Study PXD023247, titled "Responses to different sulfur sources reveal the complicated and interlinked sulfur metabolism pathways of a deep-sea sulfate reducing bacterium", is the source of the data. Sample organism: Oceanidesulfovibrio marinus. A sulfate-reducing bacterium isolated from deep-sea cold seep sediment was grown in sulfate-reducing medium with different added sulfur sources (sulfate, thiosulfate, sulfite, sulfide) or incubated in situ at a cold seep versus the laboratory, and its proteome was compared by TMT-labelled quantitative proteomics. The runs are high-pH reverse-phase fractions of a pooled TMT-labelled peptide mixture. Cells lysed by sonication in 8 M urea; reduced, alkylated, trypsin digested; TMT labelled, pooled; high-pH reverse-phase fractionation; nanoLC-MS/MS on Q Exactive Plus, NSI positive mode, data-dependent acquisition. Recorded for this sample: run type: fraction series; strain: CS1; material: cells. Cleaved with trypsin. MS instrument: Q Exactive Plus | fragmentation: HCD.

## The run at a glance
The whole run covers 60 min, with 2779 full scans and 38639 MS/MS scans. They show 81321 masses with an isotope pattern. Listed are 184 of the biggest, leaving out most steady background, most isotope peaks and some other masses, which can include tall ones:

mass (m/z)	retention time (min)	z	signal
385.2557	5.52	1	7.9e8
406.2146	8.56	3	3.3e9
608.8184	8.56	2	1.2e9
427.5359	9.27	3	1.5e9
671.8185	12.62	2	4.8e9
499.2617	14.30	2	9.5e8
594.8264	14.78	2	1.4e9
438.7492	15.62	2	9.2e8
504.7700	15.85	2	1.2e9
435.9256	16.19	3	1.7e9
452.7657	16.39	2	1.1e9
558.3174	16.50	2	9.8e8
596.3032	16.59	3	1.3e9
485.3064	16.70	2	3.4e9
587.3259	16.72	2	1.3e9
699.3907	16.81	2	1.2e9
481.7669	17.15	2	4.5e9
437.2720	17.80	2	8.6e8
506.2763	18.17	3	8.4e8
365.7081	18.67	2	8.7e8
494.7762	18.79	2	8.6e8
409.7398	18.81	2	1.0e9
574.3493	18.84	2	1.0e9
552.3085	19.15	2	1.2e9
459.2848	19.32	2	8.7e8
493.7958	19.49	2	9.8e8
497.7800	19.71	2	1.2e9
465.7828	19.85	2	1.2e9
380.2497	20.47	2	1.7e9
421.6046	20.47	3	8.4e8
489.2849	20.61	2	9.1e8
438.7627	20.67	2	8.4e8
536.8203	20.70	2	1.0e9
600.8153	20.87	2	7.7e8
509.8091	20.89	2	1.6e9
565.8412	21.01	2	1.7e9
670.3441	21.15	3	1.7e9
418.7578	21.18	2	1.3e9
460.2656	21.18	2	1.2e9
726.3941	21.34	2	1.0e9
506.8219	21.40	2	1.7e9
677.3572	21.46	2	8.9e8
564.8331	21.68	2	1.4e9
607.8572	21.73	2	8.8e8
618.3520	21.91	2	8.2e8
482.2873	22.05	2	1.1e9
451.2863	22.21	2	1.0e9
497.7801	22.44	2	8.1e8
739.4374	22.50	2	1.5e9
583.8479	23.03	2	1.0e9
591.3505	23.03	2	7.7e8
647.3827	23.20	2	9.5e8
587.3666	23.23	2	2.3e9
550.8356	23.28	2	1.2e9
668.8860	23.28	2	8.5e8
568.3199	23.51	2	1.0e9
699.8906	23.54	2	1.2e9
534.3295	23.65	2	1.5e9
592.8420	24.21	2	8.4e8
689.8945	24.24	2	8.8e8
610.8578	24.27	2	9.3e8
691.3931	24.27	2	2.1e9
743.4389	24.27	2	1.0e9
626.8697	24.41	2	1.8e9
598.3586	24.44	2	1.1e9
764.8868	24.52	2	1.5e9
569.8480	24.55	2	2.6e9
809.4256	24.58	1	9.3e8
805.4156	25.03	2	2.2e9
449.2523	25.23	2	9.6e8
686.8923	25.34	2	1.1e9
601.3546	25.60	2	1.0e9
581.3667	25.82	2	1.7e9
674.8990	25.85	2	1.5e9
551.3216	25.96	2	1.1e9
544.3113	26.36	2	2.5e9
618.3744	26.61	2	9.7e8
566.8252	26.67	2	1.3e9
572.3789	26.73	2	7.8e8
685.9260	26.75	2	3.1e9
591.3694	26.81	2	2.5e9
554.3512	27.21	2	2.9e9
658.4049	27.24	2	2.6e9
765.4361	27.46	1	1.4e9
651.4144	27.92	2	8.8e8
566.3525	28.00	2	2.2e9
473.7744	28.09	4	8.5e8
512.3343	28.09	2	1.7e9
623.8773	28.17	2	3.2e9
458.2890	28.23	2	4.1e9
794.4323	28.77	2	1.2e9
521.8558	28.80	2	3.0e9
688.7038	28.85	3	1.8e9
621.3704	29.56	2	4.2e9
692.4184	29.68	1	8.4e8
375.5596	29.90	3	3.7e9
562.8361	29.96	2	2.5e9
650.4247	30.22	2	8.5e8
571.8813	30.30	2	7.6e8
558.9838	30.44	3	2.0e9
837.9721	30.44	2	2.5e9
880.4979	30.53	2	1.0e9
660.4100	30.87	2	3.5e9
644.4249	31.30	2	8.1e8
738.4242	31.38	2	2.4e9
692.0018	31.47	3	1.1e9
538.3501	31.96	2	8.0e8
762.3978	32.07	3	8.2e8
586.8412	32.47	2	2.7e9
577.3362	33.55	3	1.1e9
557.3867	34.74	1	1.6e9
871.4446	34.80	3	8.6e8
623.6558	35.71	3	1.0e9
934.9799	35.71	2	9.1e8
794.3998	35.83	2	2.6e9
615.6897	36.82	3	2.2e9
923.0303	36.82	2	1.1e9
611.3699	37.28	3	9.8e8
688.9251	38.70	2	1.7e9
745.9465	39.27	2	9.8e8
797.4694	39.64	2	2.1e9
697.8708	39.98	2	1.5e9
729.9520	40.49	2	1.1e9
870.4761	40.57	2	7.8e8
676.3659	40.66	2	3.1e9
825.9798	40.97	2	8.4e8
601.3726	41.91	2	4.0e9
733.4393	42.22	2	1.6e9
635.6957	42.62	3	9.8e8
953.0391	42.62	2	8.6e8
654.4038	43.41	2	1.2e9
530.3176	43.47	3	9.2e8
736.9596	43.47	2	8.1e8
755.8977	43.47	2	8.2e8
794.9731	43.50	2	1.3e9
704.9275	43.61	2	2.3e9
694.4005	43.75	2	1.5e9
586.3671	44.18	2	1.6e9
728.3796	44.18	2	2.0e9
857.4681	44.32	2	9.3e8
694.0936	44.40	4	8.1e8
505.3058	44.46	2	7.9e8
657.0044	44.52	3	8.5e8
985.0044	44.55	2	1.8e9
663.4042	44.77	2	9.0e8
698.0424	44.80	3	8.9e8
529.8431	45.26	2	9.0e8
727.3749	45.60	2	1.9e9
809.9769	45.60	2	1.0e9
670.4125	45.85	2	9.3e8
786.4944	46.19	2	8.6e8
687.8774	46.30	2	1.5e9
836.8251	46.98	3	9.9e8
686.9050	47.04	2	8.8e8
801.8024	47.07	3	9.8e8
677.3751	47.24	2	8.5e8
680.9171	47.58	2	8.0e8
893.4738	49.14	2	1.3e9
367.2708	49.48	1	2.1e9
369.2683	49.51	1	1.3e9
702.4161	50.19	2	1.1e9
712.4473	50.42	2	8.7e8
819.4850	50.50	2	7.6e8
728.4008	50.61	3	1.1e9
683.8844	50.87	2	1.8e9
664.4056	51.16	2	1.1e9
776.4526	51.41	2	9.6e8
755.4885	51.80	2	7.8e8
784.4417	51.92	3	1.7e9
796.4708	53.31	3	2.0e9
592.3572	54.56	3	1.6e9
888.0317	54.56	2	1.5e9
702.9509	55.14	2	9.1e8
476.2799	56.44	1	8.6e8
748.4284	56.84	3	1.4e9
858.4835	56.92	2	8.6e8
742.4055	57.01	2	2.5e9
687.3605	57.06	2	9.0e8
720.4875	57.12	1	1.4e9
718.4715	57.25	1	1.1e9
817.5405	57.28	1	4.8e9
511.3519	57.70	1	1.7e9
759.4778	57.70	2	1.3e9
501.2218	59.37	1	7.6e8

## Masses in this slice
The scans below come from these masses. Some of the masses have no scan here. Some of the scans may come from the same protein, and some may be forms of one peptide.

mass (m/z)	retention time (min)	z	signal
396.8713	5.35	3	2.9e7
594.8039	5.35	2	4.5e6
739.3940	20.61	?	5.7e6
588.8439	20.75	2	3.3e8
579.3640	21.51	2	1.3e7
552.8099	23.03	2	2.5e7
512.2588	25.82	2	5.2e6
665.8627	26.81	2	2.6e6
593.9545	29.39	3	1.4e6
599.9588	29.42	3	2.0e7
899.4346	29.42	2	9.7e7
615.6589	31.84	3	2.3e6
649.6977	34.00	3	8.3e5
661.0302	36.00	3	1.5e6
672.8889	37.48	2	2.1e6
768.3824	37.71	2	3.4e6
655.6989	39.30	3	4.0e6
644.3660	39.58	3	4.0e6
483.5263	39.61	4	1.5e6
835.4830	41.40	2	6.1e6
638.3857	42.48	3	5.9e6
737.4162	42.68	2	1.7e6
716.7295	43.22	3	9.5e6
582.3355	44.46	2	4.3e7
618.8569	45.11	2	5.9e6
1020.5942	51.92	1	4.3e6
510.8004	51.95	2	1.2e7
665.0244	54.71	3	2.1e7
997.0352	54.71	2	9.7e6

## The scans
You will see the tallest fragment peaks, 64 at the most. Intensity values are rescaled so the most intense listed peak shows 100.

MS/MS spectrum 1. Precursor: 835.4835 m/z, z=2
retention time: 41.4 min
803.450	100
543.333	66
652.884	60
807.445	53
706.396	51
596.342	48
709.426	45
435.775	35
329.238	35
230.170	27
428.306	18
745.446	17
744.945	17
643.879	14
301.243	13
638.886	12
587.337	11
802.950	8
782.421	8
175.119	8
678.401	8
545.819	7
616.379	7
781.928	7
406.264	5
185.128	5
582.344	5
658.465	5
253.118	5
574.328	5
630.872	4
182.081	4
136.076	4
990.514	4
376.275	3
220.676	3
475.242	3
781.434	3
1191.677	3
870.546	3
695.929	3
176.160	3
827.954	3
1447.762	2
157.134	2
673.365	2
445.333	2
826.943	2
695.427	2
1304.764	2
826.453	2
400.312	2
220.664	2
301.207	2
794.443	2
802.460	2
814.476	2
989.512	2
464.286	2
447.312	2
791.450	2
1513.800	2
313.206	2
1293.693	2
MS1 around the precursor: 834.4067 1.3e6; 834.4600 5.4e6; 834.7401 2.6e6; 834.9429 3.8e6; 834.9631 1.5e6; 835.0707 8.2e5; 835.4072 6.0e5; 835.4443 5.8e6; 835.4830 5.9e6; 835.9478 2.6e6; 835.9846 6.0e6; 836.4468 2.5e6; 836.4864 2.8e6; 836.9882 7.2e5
Fragment matches: -
Candidate: none found

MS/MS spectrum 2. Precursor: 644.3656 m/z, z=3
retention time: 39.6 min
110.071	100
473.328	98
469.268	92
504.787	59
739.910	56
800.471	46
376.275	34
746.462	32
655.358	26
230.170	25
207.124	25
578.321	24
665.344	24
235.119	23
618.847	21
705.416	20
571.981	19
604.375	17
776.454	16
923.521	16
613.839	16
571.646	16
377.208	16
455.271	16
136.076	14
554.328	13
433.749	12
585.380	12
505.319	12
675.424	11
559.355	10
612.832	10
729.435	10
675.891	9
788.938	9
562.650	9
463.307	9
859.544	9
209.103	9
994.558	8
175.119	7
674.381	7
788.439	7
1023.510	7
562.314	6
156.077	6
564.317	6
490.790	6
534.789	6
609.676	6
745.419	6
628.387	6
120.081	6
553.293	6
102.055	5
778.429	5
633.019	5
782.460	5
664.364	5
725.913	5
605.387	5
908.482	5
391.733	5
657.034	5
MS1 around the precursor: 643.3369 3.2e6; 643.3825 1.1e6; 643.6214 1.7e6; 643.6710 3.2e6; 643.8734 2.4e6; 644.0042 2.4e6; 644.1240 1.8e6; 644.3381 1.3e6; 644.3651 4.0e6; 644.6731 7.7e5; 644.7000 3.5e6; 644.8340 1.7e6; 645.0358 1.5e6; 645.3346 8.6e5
Fragment matches: 376.275 (y_1 +K[+229.1629]), 473.328 (y_2 +P), 705.416 (y_4 +TM), 776.454 (y_5 +A), 923.521 (y_6 +F), 994.558 (y_7 +A), 628.387 (b_4), 729.435 (b_5 +T), 800.471 (b_6 +A), 469.268 (b_7++ +H), 504.787 (b_8++ +A), 578.321 (b_9++ +F), 613.839 (b_10++ +A), 664.364 (b_11++ +T), 782.460 (b_6-H2O), 655.358 (b_11-H2O++), 209.103 (int AH), 102.055 (immonium E), 110.071 (immonium H), 120.081 (immonium F), 230.170 (intact tag)
Candidate: [+229.1629]-GLVETAHAFATMPK[+229.1629]
ID confidence: very high
Source protein: Sirohydrochlorin cobaltochelatase (E8L03_07730, A0ABX6NDZ4)

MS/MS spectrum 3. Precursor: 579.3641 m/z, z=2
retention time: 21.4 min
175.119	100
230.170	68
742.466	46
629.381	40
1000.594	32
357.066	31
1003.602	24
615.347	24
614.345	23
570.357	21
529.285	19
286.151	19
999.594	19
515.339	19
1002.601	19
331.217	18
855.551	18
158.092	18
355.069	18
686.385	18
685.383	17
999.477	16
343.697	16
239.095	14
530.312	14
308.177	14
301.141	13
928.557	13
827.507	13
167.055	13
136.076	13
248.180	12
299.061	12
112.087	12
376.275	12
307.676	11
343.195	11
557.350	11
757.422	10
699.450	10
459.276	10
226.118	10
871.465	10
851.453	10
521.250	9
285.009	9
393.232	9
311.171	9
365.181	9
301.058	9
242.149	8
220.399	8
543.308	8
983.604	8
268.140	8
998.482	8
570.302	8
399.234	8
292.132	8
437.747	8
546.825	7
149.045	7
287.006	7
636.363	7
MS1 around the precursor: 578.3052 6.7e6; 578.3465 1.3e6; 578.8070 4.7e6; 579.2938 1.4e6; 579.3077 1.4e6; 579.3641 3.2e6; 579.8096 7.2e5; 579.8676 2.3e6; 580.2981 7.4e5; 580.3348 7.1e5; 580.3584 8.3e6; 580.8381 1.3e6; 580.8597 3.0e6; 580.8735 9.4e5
Fragment matches: 175.119 (y_1 +R), 699.450 (y_6), 827.507 (y_7 +Q), 331.217 (b_1 +[+229.1629]-T), 459.276 (b_2 +Q), 530.312 (b_3 +A), 629.381 (b_4 +V), 742.466 (b_5 +I), 855.551 (b_6 +I), 983.604 (b_7 +Q), 158.092 (y_1-NH3), 286.151 (y_2-NH3), 399.234 (y_3-NH3), 570.357 (parent-H2O++), 112.087 (immonium R-NH3), 230.170 (intact tag)
Candidate: [+229.1629]-TQAVIIQR
ID confidence: very high
Source protein: histidine kinase (E8L03_01610, A0ABX6ND74)

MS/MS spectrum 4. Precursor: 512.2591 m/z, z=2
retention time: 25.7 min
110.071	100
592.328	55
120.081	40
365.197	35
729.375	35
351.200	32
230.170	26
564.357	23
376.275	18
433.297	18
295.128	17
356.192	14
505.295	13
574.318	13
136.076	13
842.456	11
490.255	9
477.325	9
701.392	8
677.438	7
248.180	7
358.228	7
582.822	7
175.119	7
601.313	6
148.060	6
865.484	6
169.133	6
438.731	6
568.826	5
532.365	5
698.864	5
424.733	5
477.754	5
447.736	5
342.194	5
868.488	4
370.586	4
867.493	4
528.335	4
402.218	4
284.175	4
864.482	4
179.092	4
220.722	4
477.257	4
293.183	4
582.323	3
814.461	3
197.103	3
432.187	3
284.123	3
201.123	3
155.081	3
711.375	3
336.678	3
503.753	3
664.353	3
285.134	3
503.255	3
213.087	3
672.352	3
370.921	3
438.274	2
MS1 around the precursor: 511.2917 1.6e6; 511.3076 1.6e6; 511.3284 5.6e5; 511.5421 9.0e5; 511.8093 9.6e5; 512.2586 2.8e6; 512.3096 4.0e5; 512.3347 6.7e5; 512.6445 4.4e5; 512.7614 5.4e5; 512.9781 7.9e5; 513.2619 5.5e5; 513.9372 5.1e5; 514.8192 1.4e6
Fragment matches: 148.060 (y_1 +E), 295.128 (y_2 +F), 432.187 (y_3 +H), 358.228 (b_2 +[+229.1629]-GA), 505.295 (b_3 +F), 592.328 (b_4 +S), 365.197 (b_5++ +H), 438.731 (b_6++ +F), 574.318 (b_4-H2O), 711.375 (b_5-H2O), 356.192 (b_5-H2O++), 503.255 (parent-H2O++), 285.134 (int HF), 110.071 (immonium H), 120.081 (immonium F), 230.170 (intact tag), 503.753 (parent-H2O++ iso1)
Candidate: [+229.1629]-GAFSHFE
ID confidence: high
Source protein: Sirohydrochlorin cobaltochelatase (E8L03_07730, A0ABX6NDZ4)

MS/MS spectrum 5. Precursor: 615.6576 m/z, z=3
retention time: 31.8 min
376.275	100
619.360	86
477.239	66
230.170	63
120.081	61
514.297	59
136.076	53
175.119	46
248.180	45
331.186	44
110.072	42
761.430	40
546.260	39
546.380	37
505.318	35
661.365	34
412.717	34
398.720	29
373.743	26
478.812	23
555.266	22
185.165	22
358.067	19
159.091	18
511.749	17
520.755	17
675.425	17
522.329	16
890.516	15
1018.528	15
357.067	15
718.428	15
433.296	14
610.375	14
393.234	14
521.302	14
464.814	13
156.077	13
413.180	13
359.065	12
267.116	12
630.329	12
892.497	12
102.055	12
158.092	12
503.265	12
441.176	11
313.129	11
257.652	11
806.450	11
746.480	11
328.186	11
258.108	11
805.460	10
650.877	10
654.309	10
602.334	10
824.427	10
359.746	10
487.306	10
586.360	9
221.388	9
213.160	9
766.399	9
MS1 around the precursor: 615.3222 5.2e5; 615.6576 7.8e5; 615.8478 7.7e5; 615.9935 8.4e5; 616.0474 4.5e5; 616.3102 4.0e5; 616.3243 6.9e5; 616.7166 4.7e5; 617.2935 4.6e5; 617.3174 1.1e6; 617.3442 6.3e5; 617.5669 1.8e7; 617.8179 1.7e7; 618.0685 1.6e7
Fragment matches: 376.275 (y_1 +K[+229.1629]), 505.318 (y_2 +E), 619.360 (y_3 +N), 718.428 (y_4 +V), 805.460 (y_5 +S), 892.497 (y_6 +S), 514.297 (b_2 +[+229.1629]-FH), 257.652 (b_2++), 661.365 (b_3 +F), 331.186 (b_3++), 824.427 (b_4 +Y), 412.717 (b_4++), 477.239 (b_5++ +E), 520.755 (b_6++ +S), 487.306 (y_2-H2O), 602.334 (y_3-NH3), 511.749 (b_6-H2O++), 555.266 (b_7-H2O++), 102.055 (immonium E), 110.072 (immonium H), 120.081 (immonium F), 136.076 (immonium Y), 230.170 (intact tag)
Candidate: [+229.1629]-FHFYESSVNEK[+229.1629]
ID confidence: very high
Source protein: histidine kinase (E8L03_01610, A0ABX6ND74)

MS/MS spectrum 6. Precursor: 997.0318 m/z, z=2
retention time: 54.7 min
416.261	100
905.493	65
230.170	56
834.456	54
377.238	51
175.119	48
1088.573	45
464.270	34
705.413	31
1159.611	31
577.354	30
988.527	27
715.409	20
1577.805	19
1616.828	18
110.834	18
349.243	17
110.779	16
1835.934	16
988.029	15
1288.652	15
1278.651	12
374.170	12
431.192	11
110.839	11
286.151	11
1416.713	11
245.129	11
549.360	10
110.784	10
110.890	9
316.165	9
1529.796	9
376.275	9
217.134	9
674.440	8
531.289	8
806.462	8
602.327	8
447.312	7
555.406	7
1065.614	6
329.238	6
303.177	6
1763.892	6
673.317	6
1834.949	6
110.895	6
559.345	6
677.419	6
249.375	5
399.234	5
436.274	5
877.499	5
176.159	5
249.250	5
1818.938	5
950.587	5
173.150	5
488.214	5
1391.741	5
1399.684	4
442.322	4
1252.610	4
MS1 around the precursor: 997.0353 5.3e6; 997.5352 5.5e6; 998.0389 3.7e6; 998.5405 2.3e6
Fragment matches: 175.119 (y_1 +R), 303.177 (y_2 +Q), 416.261 (y_3 +L), 531.289 (y_4 +D), 602.327 (y_5 +A), 715.409 (y_6 +L), 1088.573 (y_9 +PFE), 1159.611 (y_10 +A), 1288.652 (y_11 +E), 1416.713 (y_12 +Q), 1529.796 (y_13 +L), 1616.828 (y_14 +S), 377.238 (b_1 +[+229.1629]-F), 464.270 (b_2 +S), 577.354 (b_3 +L), 705.413 (b_4 +Q), 834.456 (b_5 +E), 905.493 (b_6 +A), 1278.651 (b_9 +PFE), 1391.741 (b_10 +L), 1577.805 (b_12 +AD), 1818.938 (b_14 +LQ), 286.151 (y_2-NH3), 399.234 (y_3-NH3), 1399.684 (y_12-NH3), 559.345 (b_3-H2O), 349.243 (a_1), 436.274 (a_2), 549.360 (a_3), 677.419 (a_4), 806.462 (a_5), 877.499 (a_6), 988.029 (parent-H2O++), 988.527 (parent-NH3++), 217.134 (int PF-CO), 245.129 (int PF), 316.165 (int APF), 374.170 (int PFE), 673.317 (int PFELAD), 230.170 (intact tag)
Candidate: [+229.1629]-FSLQEAPFELADLQR
ID confidence: very high
Source protein: histidine kinase (E8L03_01610, A0ABX6ND74)

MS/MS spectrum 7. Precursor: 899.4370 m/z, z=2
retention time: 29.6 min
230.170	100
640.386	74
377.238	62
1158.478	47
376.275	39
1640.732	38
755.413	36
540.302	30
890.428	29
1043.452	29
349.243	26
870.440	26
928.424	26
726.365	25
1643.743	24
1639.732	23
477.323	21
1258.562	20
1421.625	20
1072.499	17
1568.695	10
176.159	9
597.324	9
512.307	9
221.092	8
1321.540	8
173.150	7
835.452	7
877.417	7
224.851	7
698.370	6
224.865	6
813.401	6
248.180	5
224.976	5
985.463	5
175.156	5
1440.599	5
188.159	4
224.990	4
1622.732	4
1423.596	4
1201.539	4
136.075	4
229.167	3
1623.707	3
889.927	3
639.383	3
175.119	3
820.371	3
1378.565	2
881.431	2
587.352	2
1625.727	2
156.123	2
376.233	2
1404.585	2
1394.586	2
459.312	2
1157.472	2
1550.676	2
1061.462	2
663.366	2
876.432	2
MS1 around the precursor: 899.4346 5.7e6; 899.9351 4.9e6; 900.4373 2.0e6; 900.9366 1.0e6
Fragment matches: 376.275 (y_1 +K[+229.1629]), 477.323 (y_2 +T), 640.386 (y_3 +Y), 755.413 (y_4 +D), 870.440 (y_5 +D), 985.463 (y_6 +D), 1072.499 (y_7 +S), 1201.539 (y_8 +E), 1258.562 (y_9 +G), 1421.625 (y_10 +Y), 377.238 (b_1 +[+229.1629]-F), 540.302 (b_2 +Y), 597.324 (b_3 +G), 726.365 (b_4 +E), 813.401 (b_5 +S), 928.424 (b_6 +D), 1043.452 (b_7 +D), 1158.478 (b_8 +D), 1321.540 (b_9 +Y), 459.312 (y_2-H2O), 1404.585 (b_10-H2O), 349.243 (a_1), 512.307 (a_2), 698.370 (a_4), 890.428 (parent-H2O++), 221.092 (int YG), 136.075 (immonium Y), 230.170 (intact tag)
Candidate: [+229.1629]-FYGESDDDYTK[+229.1629]
ID confidence: very high
Source protein: Methyltransferase domain-containing protein (E8L03_13070, A0ABX6NGP2)

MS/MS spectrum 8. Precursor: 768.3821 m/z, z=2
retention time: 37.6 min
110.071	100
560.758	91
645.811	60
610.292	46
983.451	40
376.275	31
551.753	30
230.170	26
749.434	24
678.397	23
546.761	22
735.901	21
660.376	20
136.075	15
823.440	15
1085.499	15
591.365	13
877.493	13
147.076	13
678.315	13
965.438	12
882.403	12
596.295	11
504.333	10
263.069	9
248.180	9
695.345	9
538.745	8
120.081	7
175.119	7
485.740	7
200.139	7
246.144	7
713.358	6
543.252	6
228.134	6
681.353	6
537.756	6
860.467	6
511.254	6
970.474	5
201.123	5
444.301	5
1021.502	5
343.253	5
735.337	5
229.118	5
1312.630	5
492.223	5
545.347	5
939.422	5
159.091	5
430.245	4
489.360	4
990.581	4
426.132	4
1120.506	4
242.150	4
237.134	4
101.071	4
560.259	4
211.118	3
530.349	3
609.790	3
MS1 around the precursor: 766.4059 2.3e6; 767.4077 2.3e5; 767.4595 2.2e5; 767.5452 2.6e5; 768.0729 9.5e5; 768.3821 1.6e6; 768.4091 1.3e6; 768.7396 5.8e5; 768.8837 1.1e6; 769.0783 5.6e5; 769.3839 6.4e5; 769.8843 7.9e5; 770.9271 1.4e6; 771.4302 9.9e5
Fragment matches: 147.076 (y_1 +Q), 246.144 (y_2 +V), 678.315 (b_4), 735.337 (b_5 +G), 882.403 (b_6 +F), 983.451 (b_7 +T), 1120.506 (b_8 +H), 560.758 (b_8++), 610.292 (b_9++ +V), 645.811 (b_10++ +A), 695.345 (b_11++ +V), 228.134 (y_2-H2O), 229.118 (y_2-NH3), 965.438 (b_7-H2O), 551.753 (b_8-H2O++), 237.134 (int HV), 101.071 (immonium Q), 110.071 (immonium H), 120.081 (immonium F), 230.170 (intact tag)
Candidate: [+229.1629]-MMADGFTHVAVQ
ID confidence: very high
Source protein: Sirohydrochlorin cobaltochelatase (E8L03_07730, A0ABX6NDZ4)

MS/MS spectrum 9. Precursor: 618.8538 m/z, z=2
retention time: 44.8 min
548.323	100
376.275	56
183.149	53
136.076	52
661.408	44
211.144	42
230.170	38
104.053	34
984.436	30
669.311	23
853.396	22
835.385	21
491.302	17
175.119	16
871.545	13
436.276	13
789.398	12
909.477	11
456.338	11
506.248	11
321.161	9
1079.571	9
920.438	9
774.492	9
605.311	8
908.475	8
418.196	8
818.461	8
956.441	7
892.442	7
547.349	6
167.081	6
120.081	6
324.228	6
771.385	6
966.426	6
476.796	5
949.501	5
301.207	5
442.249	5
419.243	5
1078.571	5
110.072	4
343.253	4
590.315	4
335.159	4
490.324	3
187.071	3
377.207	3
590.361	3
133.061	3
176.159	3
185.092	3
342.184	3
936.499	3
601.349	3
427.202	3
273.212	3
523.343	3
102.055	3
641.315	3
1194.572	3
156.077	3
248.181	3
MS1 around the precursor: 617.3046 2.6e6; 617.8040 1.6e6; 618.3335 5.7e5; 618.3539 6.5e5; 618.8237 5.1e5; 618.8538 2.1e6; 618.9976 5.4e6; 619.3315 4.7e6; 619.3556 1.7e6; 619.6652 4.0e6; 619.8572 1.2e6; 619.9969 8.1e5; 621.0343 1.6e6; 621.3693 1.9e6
Fragment matches: 175.119 (y_1 +R), 419.243 (y_3 +MI), 605.311 (y_5 +GE), 936.499 (y_8 +AFL), 301.207 (b_1 +[+229.1629]-A), 818.461 (b_6), 949.501 (b_7 +M), 273.212 (a_1), 102.055 (immonium E), 104.053 (immonium M), 120.081 (immonium F), 230.170 (intact tag)
Candidate: [+229.1629]-AAFLGEMIR
ID confidence: high
Source protein: Phosphoenolpyruvate synthase (E8L03_12530, A0ABX6NJ43)
Probably mixed in: [+229.1629]-M[+15.9949]EYPSMPLLGDK[+229.1629], 3+, precursor 619.00. Ions: 376.275 (y_1), 491.302 (y_2), 506.248 (b_2), 548.323 (y_3), 661.408 (y_4), 669.311 (b_3), 774.492 (y_5), 853.396 (b_5), 871.545 (y_6), 984.436 (b_6), 1194.572 (b_8)

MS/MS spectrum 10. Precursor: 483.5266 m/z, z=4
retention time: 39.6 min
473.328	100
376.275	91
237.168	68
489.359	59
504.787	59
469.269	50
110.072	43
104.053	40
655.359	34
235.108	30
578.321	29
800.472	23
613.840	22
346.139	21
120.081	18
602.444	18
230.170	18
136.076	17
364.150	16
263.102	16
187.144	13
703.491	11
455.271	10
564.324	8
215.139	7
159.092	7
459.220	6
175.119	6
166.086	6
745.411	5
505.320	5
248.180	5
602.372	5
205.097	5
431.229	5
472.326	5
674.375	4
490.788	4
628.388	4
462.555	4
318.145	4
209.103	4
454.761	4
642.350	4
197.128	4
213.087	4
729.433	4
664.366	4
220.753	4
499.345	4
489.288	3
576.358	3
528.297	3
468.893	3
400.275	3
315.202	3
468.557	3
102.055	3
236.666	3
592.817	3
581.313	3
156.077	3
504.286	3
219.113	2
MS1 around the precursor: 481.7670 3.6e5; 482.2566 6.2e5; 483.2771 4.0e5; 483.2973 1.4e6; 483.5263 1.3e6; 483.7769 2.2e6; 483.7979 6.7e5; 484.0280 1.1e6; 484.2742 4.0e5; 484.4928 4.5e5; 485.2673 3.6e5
Same neutral mass as scan 2, in a different charge state and at about the same time. Shared peaks include that scan's b_6, b_7++, b_8++, b_9++, b_10++, b_11++, y_1 and y_2.
Fragment matches: 376.275 (y_1 +K[+229.1629]), 473.328 (y_2 +P), 237.168 (y_2++), 400.275 (b_2 +[+229.1629]-GL), 499.345 (b_3 +V), 628.388 (b_4 +E), 729.433 (b_5 +T), 800.472 (b_6 +A), 469.269 (b_7++ +H), 504.787 (b_8++ +A), 578.321 (b_9++ +F), 613.840 (b_10++ +A), 664.366 (b_11++ +T), 655.359 (b_11-H2O++), 209.103 (int AH), 219.113 (int AF), 102.055 (immonium E), 104.053 (immonium M), 110.072 (immonium H), 120.081 (immonium F), 230.170 (intact tag)
Candidate: [+229.1629]-GLVETAHAFATMPK[+229.1629]
ID confidence: very high
Source protein: Sirohydrochlorin cobaltochelatase (E8L03_07730, A0ABX6NDZ4)

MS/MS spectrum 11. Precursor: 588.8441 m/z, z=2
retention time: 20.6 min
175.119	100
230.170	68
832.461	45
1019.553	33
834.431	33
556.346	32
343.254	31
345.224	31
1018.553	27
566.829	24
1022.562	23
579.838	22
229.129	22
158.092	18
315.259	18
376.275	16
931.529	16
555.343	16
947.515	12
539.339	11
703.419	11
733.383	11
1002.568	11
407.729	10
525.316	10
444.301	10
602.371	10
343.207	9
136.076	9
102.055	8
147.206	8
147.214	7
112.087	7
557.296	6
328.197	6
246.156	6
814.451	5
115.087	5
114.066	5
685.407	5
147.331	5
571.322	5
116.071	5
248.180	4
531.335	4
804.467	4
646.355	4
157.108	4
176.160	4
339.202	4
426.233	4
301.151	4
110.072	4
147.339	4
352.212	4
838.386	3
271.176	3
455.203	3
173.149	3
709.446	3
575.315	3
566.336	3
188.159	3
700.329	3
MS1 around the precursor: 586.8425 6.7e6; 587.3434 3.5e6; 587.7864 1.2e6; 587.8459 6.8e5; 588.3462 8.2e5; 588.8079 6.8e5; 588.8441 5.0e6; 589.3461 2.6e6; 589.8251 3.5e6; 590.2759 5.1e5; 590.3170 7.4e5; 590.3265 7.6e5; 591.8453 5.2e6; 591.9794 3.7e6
Fragment matches: 175.119 (y_1 +R), 246.156 (y_2 +A), 345.224 (y_3 +V), 575.315 (y_5 +TE), 646.355 (y_6 +A), 733.383 (y_7 +S), 834.431 (y_8 +T), 343.254 (b_1 +[+229.1629]-L), 444.301 (b_2 +T), 531.335 (b_3 +S), 602.371 (b_4 +A), 703.419 (b_5 +T), 832.461 (b_6 +E), 931.529 (b_7 +V), 1002.568 (b_8 +A), 157.108 (y_1-H2O), 158.092 (y_1-NH3), 229.129 (y_2-NH3), 328.197 (y_3-NH3), 685.407 (b_5-H2O), 814.451 (b_6-H2O), 315.259 (a_1), 804.467 (a_6), 579.838 (parent-H2O++), 102.055 (immonium E), 112.087 (immonium R-NH3), 230.170 (intact tag)
Candidate: [+229.1629]-LTSATEVAR
ID confidence: very high
Source protein: Methyltransferase domain-containing protein (E8L03_13070, A0ABX6NGP2)

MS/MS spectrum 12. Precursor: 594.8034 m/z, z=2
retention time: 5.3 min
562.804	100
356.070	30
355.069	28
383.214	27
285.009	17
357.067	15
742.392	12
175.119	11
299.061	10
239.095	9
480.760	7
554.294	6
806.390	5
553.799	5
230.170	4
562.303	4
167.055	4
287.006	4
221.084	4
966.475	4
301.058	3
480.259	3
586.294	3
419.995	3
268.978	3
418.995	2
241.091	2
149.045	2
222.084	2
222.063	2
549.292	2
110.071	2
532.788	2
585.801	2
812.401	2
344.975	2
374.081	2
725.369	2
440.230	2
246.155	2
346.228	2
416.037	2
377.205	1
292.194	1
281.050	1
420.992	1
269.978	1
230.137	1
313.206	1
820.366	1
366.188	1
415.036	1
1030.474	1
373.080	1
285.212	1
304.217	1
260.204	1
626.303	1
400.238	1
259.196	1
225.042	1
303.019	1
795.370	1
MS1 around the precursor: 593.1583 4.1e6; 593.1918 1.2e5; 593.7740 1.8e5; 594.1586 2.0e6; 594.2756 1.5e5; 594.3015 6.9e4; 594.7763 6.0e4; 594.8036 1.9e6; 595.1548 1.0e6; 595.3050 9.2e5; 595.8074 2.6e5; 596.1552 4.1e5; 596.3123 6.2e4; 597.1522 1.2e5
Fragment matches: 175.119 (y_1 +R), 246.155 (y_2 +A), 383.214 (y_3 +H), 626.303 (y_6 +AGD), 725.369 (y_7 +V), 812.401 (y_8 +S), 377.205 (b_1 +[+229.1629]-M[+15.9949]), 806.390 (b_6), 366.188 (y_3-NH3), 795.370 (y_8-NH3), 400.238 (b_2-CH4SO), 742.392 (b_6-CH4SO), 562.804 (parent-CH4SO++), 585.801 (parent-H2O++), 586.294 (parent-NH3++), 110.071 (immonium H), 230.170 (intact tag)
Candidate: [+229.1629]-M[+15.9949]SVAGDHAR
ID confidence: very high
Source protein: Sirohydrochlorin cobaltochelatase (E8L03_07730, A0ABX6NDZ4)

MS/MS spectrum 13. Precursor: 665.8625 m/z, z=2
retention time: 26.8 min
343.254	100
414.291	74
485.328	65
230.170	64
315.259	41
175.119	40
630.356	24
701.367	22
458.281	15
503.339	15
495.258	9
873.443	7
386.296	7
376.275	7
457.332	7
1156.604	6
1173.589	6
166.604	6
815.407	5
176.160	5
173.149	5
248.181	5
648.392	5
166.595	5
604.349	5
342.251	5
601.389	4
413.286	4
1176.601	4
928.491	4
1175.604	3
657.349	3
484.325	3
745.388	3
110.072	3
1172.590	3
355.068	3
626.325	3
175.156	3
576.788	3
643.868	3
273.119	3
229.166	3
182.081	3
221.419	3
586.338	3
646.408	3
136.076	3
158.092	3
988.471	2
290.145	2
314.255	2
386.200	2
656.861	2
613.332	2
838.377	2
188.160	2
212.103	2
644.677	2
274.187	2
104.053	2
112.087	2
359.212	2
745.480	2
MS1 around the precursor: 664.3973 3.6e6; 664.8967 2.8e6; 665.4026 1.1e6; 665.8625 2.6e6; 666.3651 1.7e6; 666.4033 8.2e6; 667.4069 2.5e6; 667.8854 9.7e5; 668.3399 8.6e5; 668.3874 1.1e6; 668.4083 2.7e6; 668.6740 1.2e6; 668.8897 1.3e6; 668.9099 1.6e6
Fragment matches: 175.119 (y_1 +R), 290.145 (y_2 +D), 630.356 (y_5 +NII), 745.388 (y_6 +N[+0.9840]), 873.443 (y_7 +Q), 988.471 (y_8 +D), 343.254 (b_1 +[+229.1629]-L), 458.281 (b_2 +D), 586.338 (b_3 +Q), 701.367 (b_4 +N[+0.9840]), 815.407 (b_5 +N), 928.491 (b_6 +I), 1156.604 (b_8 +ID), 158.092 (y_1-NH3), 273.119 (y_2-NH3), 386.200 (y_3-NH3), 613.332 (y_5-NH3), 315.259 (a_1), 656.861 (parent-H2O++), 657.349 (parent-NH3++), 112.087 (immonium R-NH3), 230.170 (intact tag)
Candidate: [+229.1629]-LDQN[+0.9840]NIIDR
ID confidence: very high
Source protein: histidine kinase (E8L03_01610, A0ABX6ND74)

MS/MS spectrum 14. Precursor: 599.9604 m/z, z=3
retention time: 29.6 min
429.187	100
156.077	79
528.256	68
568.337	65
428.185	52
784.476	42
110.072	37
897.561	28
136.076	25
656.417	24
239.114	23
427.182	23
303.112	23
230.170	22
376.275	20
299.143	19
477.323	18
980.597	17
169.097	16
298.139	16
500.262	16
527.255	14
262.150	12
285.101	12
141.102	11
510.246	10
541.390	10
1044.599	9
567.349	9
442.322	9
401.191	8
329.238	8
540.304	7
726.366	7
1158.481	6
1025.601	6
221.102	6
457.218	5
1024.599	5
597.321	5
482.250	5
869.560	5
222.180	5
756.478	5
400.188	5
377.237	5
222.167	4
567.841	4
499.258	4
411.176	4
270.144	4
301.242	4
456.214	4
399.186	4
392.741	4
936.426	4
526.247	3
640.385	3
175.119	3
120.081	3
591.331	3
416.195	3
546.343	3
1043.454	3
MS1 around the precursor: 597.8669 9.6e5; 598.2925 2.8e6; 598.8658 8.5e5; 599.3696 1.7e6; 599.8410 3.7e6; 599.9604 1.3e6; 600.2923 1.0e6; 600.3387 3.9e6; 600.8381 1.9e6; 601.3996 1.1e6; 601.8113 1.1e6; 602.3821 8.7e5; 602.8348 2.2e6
The same neutral mass as scan 7, at another charge and at about the same time. Shared peaks include scan 7's b_2, b_3, b_4, b_7, b_8, y_1, y_2 and y_3.
Fragment matches: 376.275 (y_1 +K[+229.1629]), 477.323 (y_2 +T), 640.385 (y_3 +Y), 377.237 (b_1 +[+229.1629]-F), 540.304 (b_2 +Y), 597.321 (b_3 +G), 726.366 (b_4 +E), 1043.454 (b_7 +SDD), 1158.481 (b_8 +D), 120.081 (immonium F), 136.076 (immonium Y), 230.170 (intact tag)
Candidate: [+229.1629]-FYGESDDDYTK[+229.1629]
ID confidence: high
Source protein: Methyltransferase domain-containing protein (E8L03_13070, A0ABX6NGP2)

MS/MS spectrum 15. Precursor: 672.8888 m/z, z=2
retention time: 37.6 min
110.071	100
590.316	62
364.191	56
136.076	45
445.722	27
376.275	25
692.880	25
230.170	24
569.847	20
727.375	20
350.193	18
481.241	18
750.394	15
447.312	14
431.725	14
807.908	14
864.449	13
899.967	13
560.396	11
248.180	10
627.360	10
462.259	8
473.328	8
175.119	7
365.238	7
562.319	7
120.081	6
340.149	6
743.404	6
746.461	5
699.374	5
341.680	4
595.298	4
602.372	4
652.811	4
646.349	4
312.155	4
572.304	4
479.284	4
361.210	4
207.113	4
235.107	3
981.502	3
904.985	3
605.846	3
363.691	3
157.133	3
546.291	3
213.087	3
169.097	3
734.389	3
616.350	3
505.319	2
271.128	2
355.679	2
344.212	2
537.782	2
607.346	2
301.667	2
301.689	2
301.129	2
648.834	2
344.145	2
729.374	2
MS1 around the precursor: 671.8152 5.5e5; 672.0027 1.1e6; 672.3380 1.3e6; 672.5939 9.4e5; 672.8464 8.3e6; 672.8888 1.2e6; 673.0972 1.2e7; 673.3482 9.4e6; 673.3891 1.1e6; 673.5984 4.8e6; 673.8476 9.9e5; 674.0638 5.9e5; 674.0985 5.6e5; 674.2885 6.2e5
Fragment matches: 376.275 (y_1 +K[+229.1629]), 505.319 (y_2 +E), 746.461 (y_4 +LQ), 361.210 (b_1 +[+229.1629]-M), 462.259 (b_2 +T), 616.350 (y_3-NH3), 110.071 (immonium H), 230.170 (intact tag)
Candidate: [+229.1629]-MTHLQEK[+229.1629]
ID confidence: high
Source protein: Methyltransferase domain-containing protein (E8L03_13070, A0ABX6NGP2)

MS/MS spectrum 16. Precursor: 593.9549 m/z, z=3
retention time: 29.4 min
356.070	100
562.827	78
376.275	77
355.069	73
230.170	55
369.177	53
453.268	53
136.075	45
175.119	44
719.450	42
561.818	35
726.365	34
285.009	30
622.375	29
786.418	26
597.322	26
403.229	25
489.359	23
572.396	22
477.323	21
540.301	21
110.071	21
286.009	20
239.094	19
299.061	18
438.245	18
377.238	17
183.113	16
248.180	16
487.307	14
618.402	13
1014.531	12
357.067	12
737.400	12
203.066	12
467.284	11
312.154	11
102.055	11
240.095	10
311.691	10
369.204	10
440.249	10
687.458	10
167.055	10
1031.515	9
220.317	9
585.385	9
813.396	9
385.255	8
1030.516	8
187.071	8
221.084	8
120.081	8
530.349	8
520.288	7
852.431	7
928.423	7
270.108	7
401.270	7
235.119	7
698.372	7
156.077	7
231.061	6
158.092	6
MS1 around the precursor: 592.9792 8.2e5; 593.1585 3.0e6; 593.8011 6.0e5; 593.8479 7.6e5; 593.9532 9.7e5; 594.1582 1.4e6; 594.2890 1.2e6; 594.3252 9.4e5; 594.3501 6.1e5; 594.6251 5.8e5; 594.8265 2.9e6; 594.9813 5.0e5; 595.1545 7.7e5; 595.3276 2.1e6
Fragment matches: 376.275 (y_1 +K[+229.1629]), 622.375 (y_3 +YT[-18.0106]), 311.691 (y_3++), 737.400 (y_4 +D), 369.204 (y_4++), 852.431 (y_5 +D), 377.238 (b_1 +[+229.1629]-F), 540.301 (b_2 +Y), 597.322 (b_3 +G), 726.365 (b_4 +E), 813.396 (b_5 +S), 928.423 (b_6 +D), 698.372 (a_4), 102.055 (immonium E), 120.081 (immonium F), 136.075 (immonium Y), 230.170 (intact tag)
Candidate: [+229.1629]-FYGESDDDYT[-18.0106]K[+229.1629]
ID confidence: very low
Close rivals: [+229.1629]-FYGESDDD[-18.0106]YTK[+229.1629], very low
These differ only in where the modification sits.
Source protein: Methyltransferase domain-containing protein (E8L03_13070, A0ABX6NGP2), if the peptide is right

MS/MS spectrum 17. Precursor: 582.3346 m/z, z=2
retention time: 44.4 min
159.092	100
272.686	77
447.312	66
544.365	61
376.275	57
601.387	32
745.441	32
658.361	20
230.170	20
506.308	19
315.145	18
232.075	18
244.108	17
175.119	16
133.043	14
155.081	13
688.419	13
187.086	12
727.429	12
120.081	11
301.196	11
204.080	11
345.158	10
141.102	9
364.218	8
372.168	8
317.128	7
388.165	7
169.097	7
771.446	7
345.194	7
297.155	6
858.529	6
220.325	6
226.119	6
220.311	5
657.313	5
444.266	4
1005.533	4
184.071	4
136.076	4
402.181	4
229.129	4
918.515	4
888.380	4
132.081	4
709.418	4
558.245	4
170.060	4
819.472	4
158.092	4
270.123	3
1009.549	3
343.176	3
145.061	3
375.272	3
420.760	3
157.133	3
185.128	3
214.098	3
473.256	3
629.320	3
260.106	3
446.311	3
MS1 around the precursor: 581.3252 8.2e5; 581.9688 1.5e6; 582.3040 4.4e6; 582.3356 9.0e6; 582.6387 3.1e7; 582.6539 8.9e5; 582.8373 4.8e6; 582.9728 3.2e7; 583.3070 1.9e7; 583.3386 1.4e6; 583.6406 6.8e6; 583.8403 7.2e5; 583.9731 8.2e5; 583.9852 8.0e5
Fragment matches: 175.119 (y_1 +R), 506.308 (y_4 +LFA), 819.472 (y_7 +VVD), 345.194 (b_1 +[+229.1629]-D), 444.266 (b_2 +V), 658.361 (b_4 +VD), 771.446 (b_5 +L), 918.515 (b_6 +F), 158.092 (y_1-NH3), 229.129 (y_2-NH3), 120.081 (immonium F), 230.170 (intact tag)
Candidate: [+229.1629]-DVVDLFAR
ID confidence: high
Source protein: histidine kinase (E8L03_01610, A0ABX6ND74)

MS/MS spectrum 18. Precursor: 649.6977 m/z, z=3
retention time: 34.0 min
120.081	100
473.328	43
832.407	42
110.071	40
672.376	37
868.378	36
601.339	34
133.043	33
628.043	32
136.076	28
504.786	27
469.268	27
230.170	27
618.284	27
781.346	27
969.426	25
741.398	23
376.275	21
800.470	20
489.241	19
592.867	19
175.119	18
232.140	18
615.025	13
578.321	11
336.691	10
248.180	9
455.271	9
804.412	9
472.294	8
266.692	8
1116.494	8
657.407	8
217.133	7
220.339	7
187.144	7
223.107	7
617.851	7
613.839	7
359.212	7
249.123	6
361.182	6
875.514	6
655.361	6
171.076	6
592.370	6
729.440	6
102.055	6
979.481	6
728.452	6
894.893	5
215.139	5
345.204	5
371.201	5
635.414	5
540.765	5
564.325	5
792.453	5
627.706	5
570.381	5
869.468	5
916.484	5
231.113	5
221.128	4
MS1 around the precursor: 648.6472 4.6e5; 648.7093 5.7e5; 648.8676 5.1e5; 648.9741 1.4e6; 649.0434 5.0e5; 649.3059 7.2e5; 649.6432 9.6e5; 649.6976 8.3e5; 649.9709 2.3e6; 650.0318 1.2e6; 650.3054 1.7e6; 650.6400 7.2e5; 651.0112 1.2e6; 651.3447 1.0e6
Relative to scan 10, this peptide measures about 15.99 Da heavier. The peaks in common include that scan's b_5, b_6, b_7++, b_8++, b_9++, b_10++, y_1 and y_2.
Fragment matches: 376.275 (y_1 +K[+229.1629]), 473.328 (y_2 +P), 792.453 (y_5 +ATM[+15.9949]), 729.440 (b_5), 800.470 (b_6 +A), 469.268 (b_7++ +H), 504.786 (b_8++ +A), 578.321 (b_9++ +F), 613.839 (b_10++ +A), 728.452 (y_5-CH4SO), 875.514 (y_6-CH4SO), 655.361 (b_11-H2O++), 102.055 (immonium E), 110.071 (immonium H), 120.081 (immonium F), 230.170 (intact tag)
Candidate: [+229.1629]-GLVETAHAFATM[+15.9949]PK[+229.1629]
ID confidence: very high
Source protein: Sirohydrochlorin cobaltochelatase (E8L03_07730, A0ABX6NDZ4)

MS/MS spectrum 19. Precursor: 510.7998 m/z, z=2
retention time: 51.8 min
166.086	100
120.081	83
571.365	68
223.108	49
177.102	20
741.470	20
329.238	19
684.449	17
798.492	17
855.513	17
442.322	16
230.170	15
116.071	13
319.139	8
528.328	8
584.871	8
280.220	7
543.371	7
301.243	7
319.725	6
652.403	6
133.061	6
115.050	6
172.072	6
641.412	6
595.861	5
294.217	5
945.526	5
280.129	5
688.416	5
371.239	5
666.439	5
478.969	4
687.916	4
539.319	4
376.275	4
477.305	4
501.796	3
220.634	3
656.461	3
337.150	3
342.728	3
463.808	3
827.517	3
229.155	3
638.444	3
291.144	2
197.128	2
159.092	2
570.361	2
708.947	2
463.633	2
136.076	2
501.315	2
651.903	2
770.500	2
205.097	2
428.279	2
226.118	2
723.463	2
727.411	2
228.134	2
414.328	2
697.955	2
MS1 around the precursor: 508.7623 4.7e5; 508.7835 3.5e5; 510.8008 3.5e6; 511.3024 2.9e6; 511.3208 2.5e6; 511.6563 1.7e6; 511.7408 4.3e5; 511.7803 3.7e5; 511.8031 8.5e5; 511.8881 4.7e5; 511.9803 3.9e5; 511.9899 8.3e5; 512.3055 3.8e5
Fragment matches: 166.086 (y_1 +F), 223.108 (y_2 +G), 280.129 (y_3 +G), 337.150 (y_4 +G), 329.238 (b_1 +[+229.1629]-V), 442.322 (b_2 +L), 571.365 (b_3 +E), 684.449 (b_4 +I), 741.470 (b_5 +G), 798.492 (b_6 +G), 855.513 (b_7 +G), 205.097 (y_2-H2O), 319.139 (y_4-H2O), 666.439 (b_4-H2O), 723.463 (b_5-H2O), 301.243 (a_1), 414.328 (a_2), 543.371 (a_3), 770.500 (a_6), 827.517 (a_7), 501.796 (parent-H2O++), 115.050 (int GG), 172.072 (int GGG), 228.134 (int IGG), 120.081 (immonium F), 230.170 (intact tag)
Candidate: [+229.1629]-VLEIGGGF
ID confidence: very high
Source protein: Methyltransferase domain-containing protein (E8L03_13070, A0ABX6NGP2)

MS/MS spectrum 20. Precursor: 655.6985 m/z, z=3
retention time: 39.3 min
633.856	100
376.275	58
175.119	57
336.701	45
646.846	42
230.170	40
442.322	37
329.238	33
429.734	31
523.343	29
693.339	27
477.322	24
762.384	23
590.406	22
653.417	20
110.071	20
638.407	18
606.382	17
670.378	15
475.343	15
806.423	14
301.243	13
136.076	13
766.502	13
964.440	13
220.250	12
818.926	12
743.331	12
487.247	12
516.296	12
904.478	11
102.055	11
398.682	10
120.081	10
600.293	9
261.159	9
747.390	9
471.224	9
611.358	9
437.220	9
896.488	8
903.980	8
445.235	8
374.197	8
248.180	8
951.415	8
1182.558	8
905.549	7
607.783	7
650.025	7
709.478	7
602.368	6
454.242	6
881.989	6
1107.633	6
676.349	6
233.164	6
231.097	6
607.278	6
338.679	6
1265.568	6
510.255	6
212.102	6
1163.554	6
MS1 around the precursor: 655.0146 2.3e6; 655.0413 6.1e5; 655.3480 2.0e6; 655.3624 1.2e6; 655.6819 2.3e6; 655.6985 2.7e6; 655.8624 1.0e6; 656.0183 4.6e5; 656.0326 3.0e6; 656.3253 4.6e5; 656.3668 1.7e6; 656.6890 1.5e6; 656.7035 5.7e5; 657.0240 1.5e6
Fragment matches: 175.119 (y_1 +R), 516.296 (y_4 +PML), 336.701 (y_5++ +R), 429.734 (y_7++ +AD), 487.247 (y_8++ +D), 600.293 (y_10++ +PE), 762.384 (y_13++ +PNL), 818.926 (y_14++ +I), 329.238 (b_1 +[+229.1629]-V), 442.322 (b_2 +I), 653.417 (b_4 +PN), 766.502 (b_5 +L), 1107.633 (b_8 +PED), 1182.558 (y_10-NH3), 301.243 (a_1), 650.025 (parent-NH3+++), 102.055 (immonium E), 230.170 (intact tag)
Candidate: [+229.1629]-VIPNLPEDADRPMLR
ID confidence: very high
Source protein: Efflux RND transporter permease subunit (E8L03_18560, A0ABX6NKQ5)
Probably mixed in: [+229.1629]-AVM[+15.9949]EAC[+57.0215]GVSDILTK[+229.1629], 3+, precursor 656.69. Ions: 376.275 (y_1), 477.322 (y_2), 590.406 (y_3), 676.349 (b_4), 747.390 (b_5), 905.549 (y_6), 964.440 (b_7), 1265.568 (b_10)

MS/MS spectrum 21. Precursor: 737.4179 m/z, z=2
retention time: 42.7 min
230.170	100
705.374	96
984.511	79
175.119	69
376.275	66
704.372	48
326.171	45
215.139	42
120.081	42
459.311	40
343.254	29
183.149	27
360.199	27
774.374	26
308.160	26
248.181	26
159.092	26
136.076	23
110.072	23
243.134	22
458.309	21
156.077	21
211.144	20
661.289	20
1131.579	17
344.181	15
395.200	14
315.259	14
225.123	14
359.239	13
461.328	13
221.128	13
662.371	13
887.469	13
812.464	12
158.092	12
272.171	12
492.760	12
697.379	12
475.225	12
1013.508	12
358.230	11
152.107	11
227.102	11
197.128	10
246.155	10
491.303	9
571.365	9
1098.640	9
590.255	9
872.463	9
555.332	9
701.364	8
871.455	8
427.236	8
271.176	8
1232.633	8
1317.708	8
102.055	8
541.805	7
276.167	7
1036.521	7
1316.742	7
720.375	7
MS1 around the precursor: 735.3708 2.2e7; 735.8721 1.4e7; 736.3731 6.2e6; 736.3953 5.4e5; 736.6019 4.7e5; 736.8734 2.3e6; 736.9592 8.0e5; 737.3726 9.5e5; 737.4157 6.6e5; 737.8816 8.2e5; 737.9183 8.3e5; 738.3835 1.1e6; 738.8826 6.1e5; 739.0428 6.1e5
Fragment matches: 175.119 (y_1 +R), 359.239 (y_3 +AL), 812.464 (y_8), 1131.579 (y_10 +TW[+31.9898]), 343.254 (b_1 +[+229.1629]-L), 662.371 (b_3 +TW[+31.9898]), 158.092 (y_1-NH3), 271.176 (y_2-NH3), 1013.508 (y_9-NH3), 315.259 (a_1), 102.055 (immonium E), 159.092 (immonium W), 230.170 (intact tag)
Candidate: [+229.1629]-LTW[+31.9898]PGAVEALR
ID confidence: high
Source protein: Ornithine cyclodeaminase (E8L03_11110, A0ABX6NFQ2)

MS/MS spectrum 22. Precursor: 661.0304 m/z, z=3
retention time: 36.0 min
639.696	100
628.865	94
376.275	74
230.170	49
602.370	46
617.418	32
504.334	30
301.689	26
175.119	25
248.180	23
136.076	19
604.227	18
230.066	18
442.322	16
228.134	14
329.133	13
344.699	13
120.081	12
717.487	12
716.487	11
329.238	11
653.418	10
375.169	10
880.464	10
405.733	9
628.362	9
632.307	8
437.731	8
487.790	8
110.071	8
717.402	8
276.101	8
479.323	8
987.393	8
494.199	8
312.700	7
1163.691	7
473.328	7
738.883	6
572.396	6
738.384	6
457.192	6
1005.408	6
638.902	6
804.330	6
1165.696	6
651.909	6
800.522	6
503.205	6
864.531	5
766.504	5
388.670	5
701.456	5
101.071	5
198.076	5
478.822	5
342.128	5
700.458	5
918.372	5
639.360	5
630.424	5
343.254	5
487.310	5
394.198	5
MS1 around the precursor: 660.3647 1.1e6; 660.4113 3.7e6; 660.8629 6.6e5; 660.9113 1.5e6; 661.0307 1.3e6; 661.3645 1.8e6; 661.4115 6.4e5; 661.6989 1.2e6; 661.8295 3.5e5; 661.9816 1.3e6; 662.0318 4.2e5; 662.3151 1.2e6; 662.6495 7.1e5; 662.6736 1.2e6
Compared with scan 20, the neutral mass is about 16.00 Da heavier. The peaks in common include that scan's b_1, b_2, b_4, b_5 and y_1. Moved by the same mass, divided by the ion's charge: scan 20's y_5++ to 344.699, y_7++ to 437.731.
Fragment matches: 175.119 (y_1 +R), 344.699 (y_5++), 437.731 (y_7++ +AD), 329.238 (b_1 +[+229.1629]-V), 442.322 (b_2 +I), 653.418 (b_4 +PN), 766.504 (b_5 +L), 312.700 (y_5-CH4SO++), 405.733 (y_7-CH4SO++), 639.696 (parent-CH4SO+++), 230.170 (intact tag)
Candidate: [+229.1629]-VIPNLPEDADRPM[+15.9949]LR
ID confidence: high
Source protein: Efflux RND transporter permease subunit (E8L03_18560, A0ABX6NKQ5)

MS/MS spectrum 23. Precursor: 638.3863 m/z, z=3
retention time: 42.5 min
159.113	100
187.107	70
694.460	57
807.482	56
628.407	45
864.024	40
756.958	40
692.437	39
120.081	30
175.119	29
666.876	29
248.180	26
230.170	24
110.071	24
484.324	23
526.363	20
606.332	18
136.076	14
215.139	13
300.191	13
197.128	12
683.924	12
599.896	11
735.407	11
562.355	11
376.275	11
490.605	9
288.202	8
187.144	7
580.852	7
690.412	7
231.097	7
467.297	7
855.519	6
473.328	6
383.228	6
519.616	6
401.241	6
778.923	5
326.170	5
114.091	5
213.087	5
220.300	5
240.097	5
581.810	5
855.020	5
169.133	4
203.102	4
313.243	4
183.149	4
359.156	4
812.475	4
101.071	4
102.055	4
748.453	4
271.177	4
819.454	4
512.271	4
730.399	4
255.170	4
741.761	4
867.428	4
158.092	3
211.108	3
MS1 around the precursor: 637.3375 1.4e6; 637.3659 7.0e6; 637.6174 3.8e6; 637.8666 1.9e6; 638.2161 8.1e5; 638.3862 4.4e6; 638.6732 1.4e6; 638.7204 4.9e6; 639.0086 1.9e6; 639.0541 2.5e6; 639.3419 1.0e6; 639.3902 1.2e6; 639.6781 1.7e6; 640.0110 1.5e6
Fragment matches: 175.119 (y_1 +R), 288.202 (y_2 +L), 484.324 (y_4 +PV), 694.460 (y_6 +PI), 526.363 (y_7++ +K[+229.1629]), 599.896 (y_8++ +F), 628.407 (y_9++ +G), 692.437 (y_10++ +Q), 756.958 (y_11++ +E), 807.482 (y_12++ +T), 864.024 (y_13++ +L), 187.107 (b_2 +SV), 300.191 (b_3 +L), 401.241 (b_4 +T), 158.092 (y_1-NH3), 271.177 (y_2-NH3), 467.297 (y_4-NH3), 683.924 (y_10-NH3++), 855.020 (y_13-H2O++), 855.519 (y_13-NH3++), 383.228 (b_4-H2O), 512.271 (b_5-H2O), 159.113 (a_2), 169.133 (int PV-CO), 187.144 (int LT-CO), 197.128 (int PV), 203.102 (int TE-CO), 213.087 (int TE-H2O), 215.139 (int LT), 231.097 (int TE), 359.156 (int TEQ), 562.355 (int GFK[+229.1629]), 690.412 (int QGFK[+229.1629]), 101.071 (immonium Q), 102.055 (immonium E), 120.081 (immonium F), 230.170 (intact tag)
Candidate: SVLTEQGFK[+229.1629]PIPVLR
ID confidence: very high
Source protein: Sirohydrochlorin cobaltochelatase (E8L03_07730, A0ABX6NDZ4)

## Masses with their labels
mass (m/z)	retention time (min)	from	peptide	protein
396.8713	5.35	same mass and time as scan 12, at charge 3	[+229.1629]-M[+15.9949]SVAGDHAR	Sirohydrochlorin cobaltochelatase (A0ABX6NDZ4)
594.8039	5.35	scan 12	[+229.1629]-M[+15.9949]SVAGDHAR	Sirohydrochlorin cobaltochelatase (A0ABX6NDZ4)
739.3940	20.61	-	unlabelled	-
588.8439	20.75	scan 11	[+229.1629]-LTSATEVAR	Methyltransferase domain-containing protein (A0ABX6NGP2)
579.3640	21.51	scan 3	[+229.1629]-TQAVIIQR	histidine kinase (A0ABX6ND74)
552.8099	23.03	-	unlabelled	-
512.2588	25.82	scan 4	[+229.1629]-GAFSHFE	Sirohydrochlorin cobaltochelatase (A0ABX6NDZ4)
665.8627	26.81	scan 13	[+229.1629]-LDQN[+0.9840]NIIDR	histidine kinase (A0ABX6ND74)
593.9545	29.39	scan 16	[+229.1629]-FYGESDDDYT[-18.0106]K[+229.1629] (only a guess)	Methyltransferase domain-containing protein (A0ABX6NGP2), if the peptide is right
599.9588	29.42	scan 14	[+229.1629]-FYGESDDDYTK[+229.1629]	Methyltransferase domain-containing protein (A0ABX6NGP2)
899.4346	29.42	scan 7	[+229.1629]-FYGESDDDYTK[+229.1629]	Methyltransferase domain-containing protein (A0ABX6NGP2)
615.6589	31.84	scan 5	[+229.1629]-FHFYESSVNEK[+229.1629]	histidine kinase (A0ABX6ND74)
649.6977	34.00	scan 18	[+229.1629]-GLVETAHAFATM[+15.9949]PK[+229.1629]	Sirohydrochlorin cobaltochelatase (A0ABX6NDZ4)
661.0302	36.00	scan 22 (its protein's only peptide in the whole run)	[+229.1629]-VIPNLPEDADRPM[+15.9949]LR	Efflux RND transporter permease subunit (A0ABX6NKQ5) (rests on one peptide)
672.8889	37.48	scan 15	[+229.1629]-MTHLQEK[+229.1629]	Methyltransferase domain-containing protein (A0ABX6NGP2)
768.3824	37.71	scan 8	[+229.1629]-MMADGFTHVAVQ	Sirohydrochlorin cobaltochelatase (A0ABX6NDZ4)
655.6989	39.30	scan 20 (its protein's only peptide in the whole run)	[+229.1629]-VIPNLPEDADRPMLR	Efflux RND transporter permease subunit (A0ABX6NKQ5) (rests on one peptide)
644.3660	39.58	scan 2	[+229.1629]-GLVETAHAFATMPK[+229.1629]	Sirohydrochlorin cobaltochelatase (A0ABX6NDZ4)
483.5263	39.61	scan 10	[+229.1629]-GLVETAHAFATMPK[+229.1629]	Sirohydrochlorin cobaltochelatase (A0ABX6NDZ4)
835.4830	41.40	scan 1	unlabelled	-
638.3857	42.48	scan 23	SVLTEQGFK[+229.1629]PIPVLR	Sirohydrochlorin cobaltochelatase (A0ABX6NDZ4)
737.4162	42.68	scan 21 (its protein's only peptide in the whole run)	[+229.1629]-LTW[+31.9898]PGAVEALR	Ornithine cyclodeaminase (A0ABX6NFQ2) (rests on one peptide)
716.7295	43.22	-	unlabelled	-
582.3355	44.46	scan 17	[+229.1629]-DVVDLFAR	histidine kinase (A0ABX6ND74)
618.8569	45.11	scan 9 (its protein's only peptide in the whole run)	[+229.1629]-AAFLGEMIR	Phosphoenolpyruvate synthase (A0ABX6NJ43) (rests on one peptide)
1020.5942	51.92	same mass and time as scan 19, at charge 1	[+229.1629]-VLEIGGGF	Methyltransferase domain-containing protein (A0ABX6NGP2)
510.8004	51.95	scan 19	[+229.1629]-VLEIGGGF	Methyltransferase domain-containing protein (A0ABX6NGP2)
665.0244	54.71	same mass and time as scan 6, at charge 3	[+229.1629]-FSLQEAPFELADLQR	histidine kinase (A0ABX6ND74)
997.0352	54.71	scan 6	[+229.1629]-FSLQEAPFELADLQR	histidine kinase (A0ABX6ND74)

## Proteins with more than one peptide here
- Scans 2, 4, 8, 10, 12, 18 and 23: 5 peptides of Sirohydrochlorin cobaltochelatase (E8L03_07730, A0ABX6NDZ4). These scans cover residues 110-121, 133-146, 246-254, 267-281 and 299-305 of its 305 residues.
- Scans 3, 5, 6, 13 and 17: 5 peptides of histidine kinase (E8L03_01610, A0ABX6ND74). These scans cover residues 322-329, 432-440, 1032-1039, 1046-1056 and 1175-1189 of its 1483 residues.
- Scans 7, 11, 14, 15 and 19: 4 peptides of Methyltransferase domain-containing protein (E8L03_13070, A0ABX6NGP2). These scans cover residues 1-7, 20-28, 43-53 and 78-85 of its 258 residues. Scan 16 may belong here too.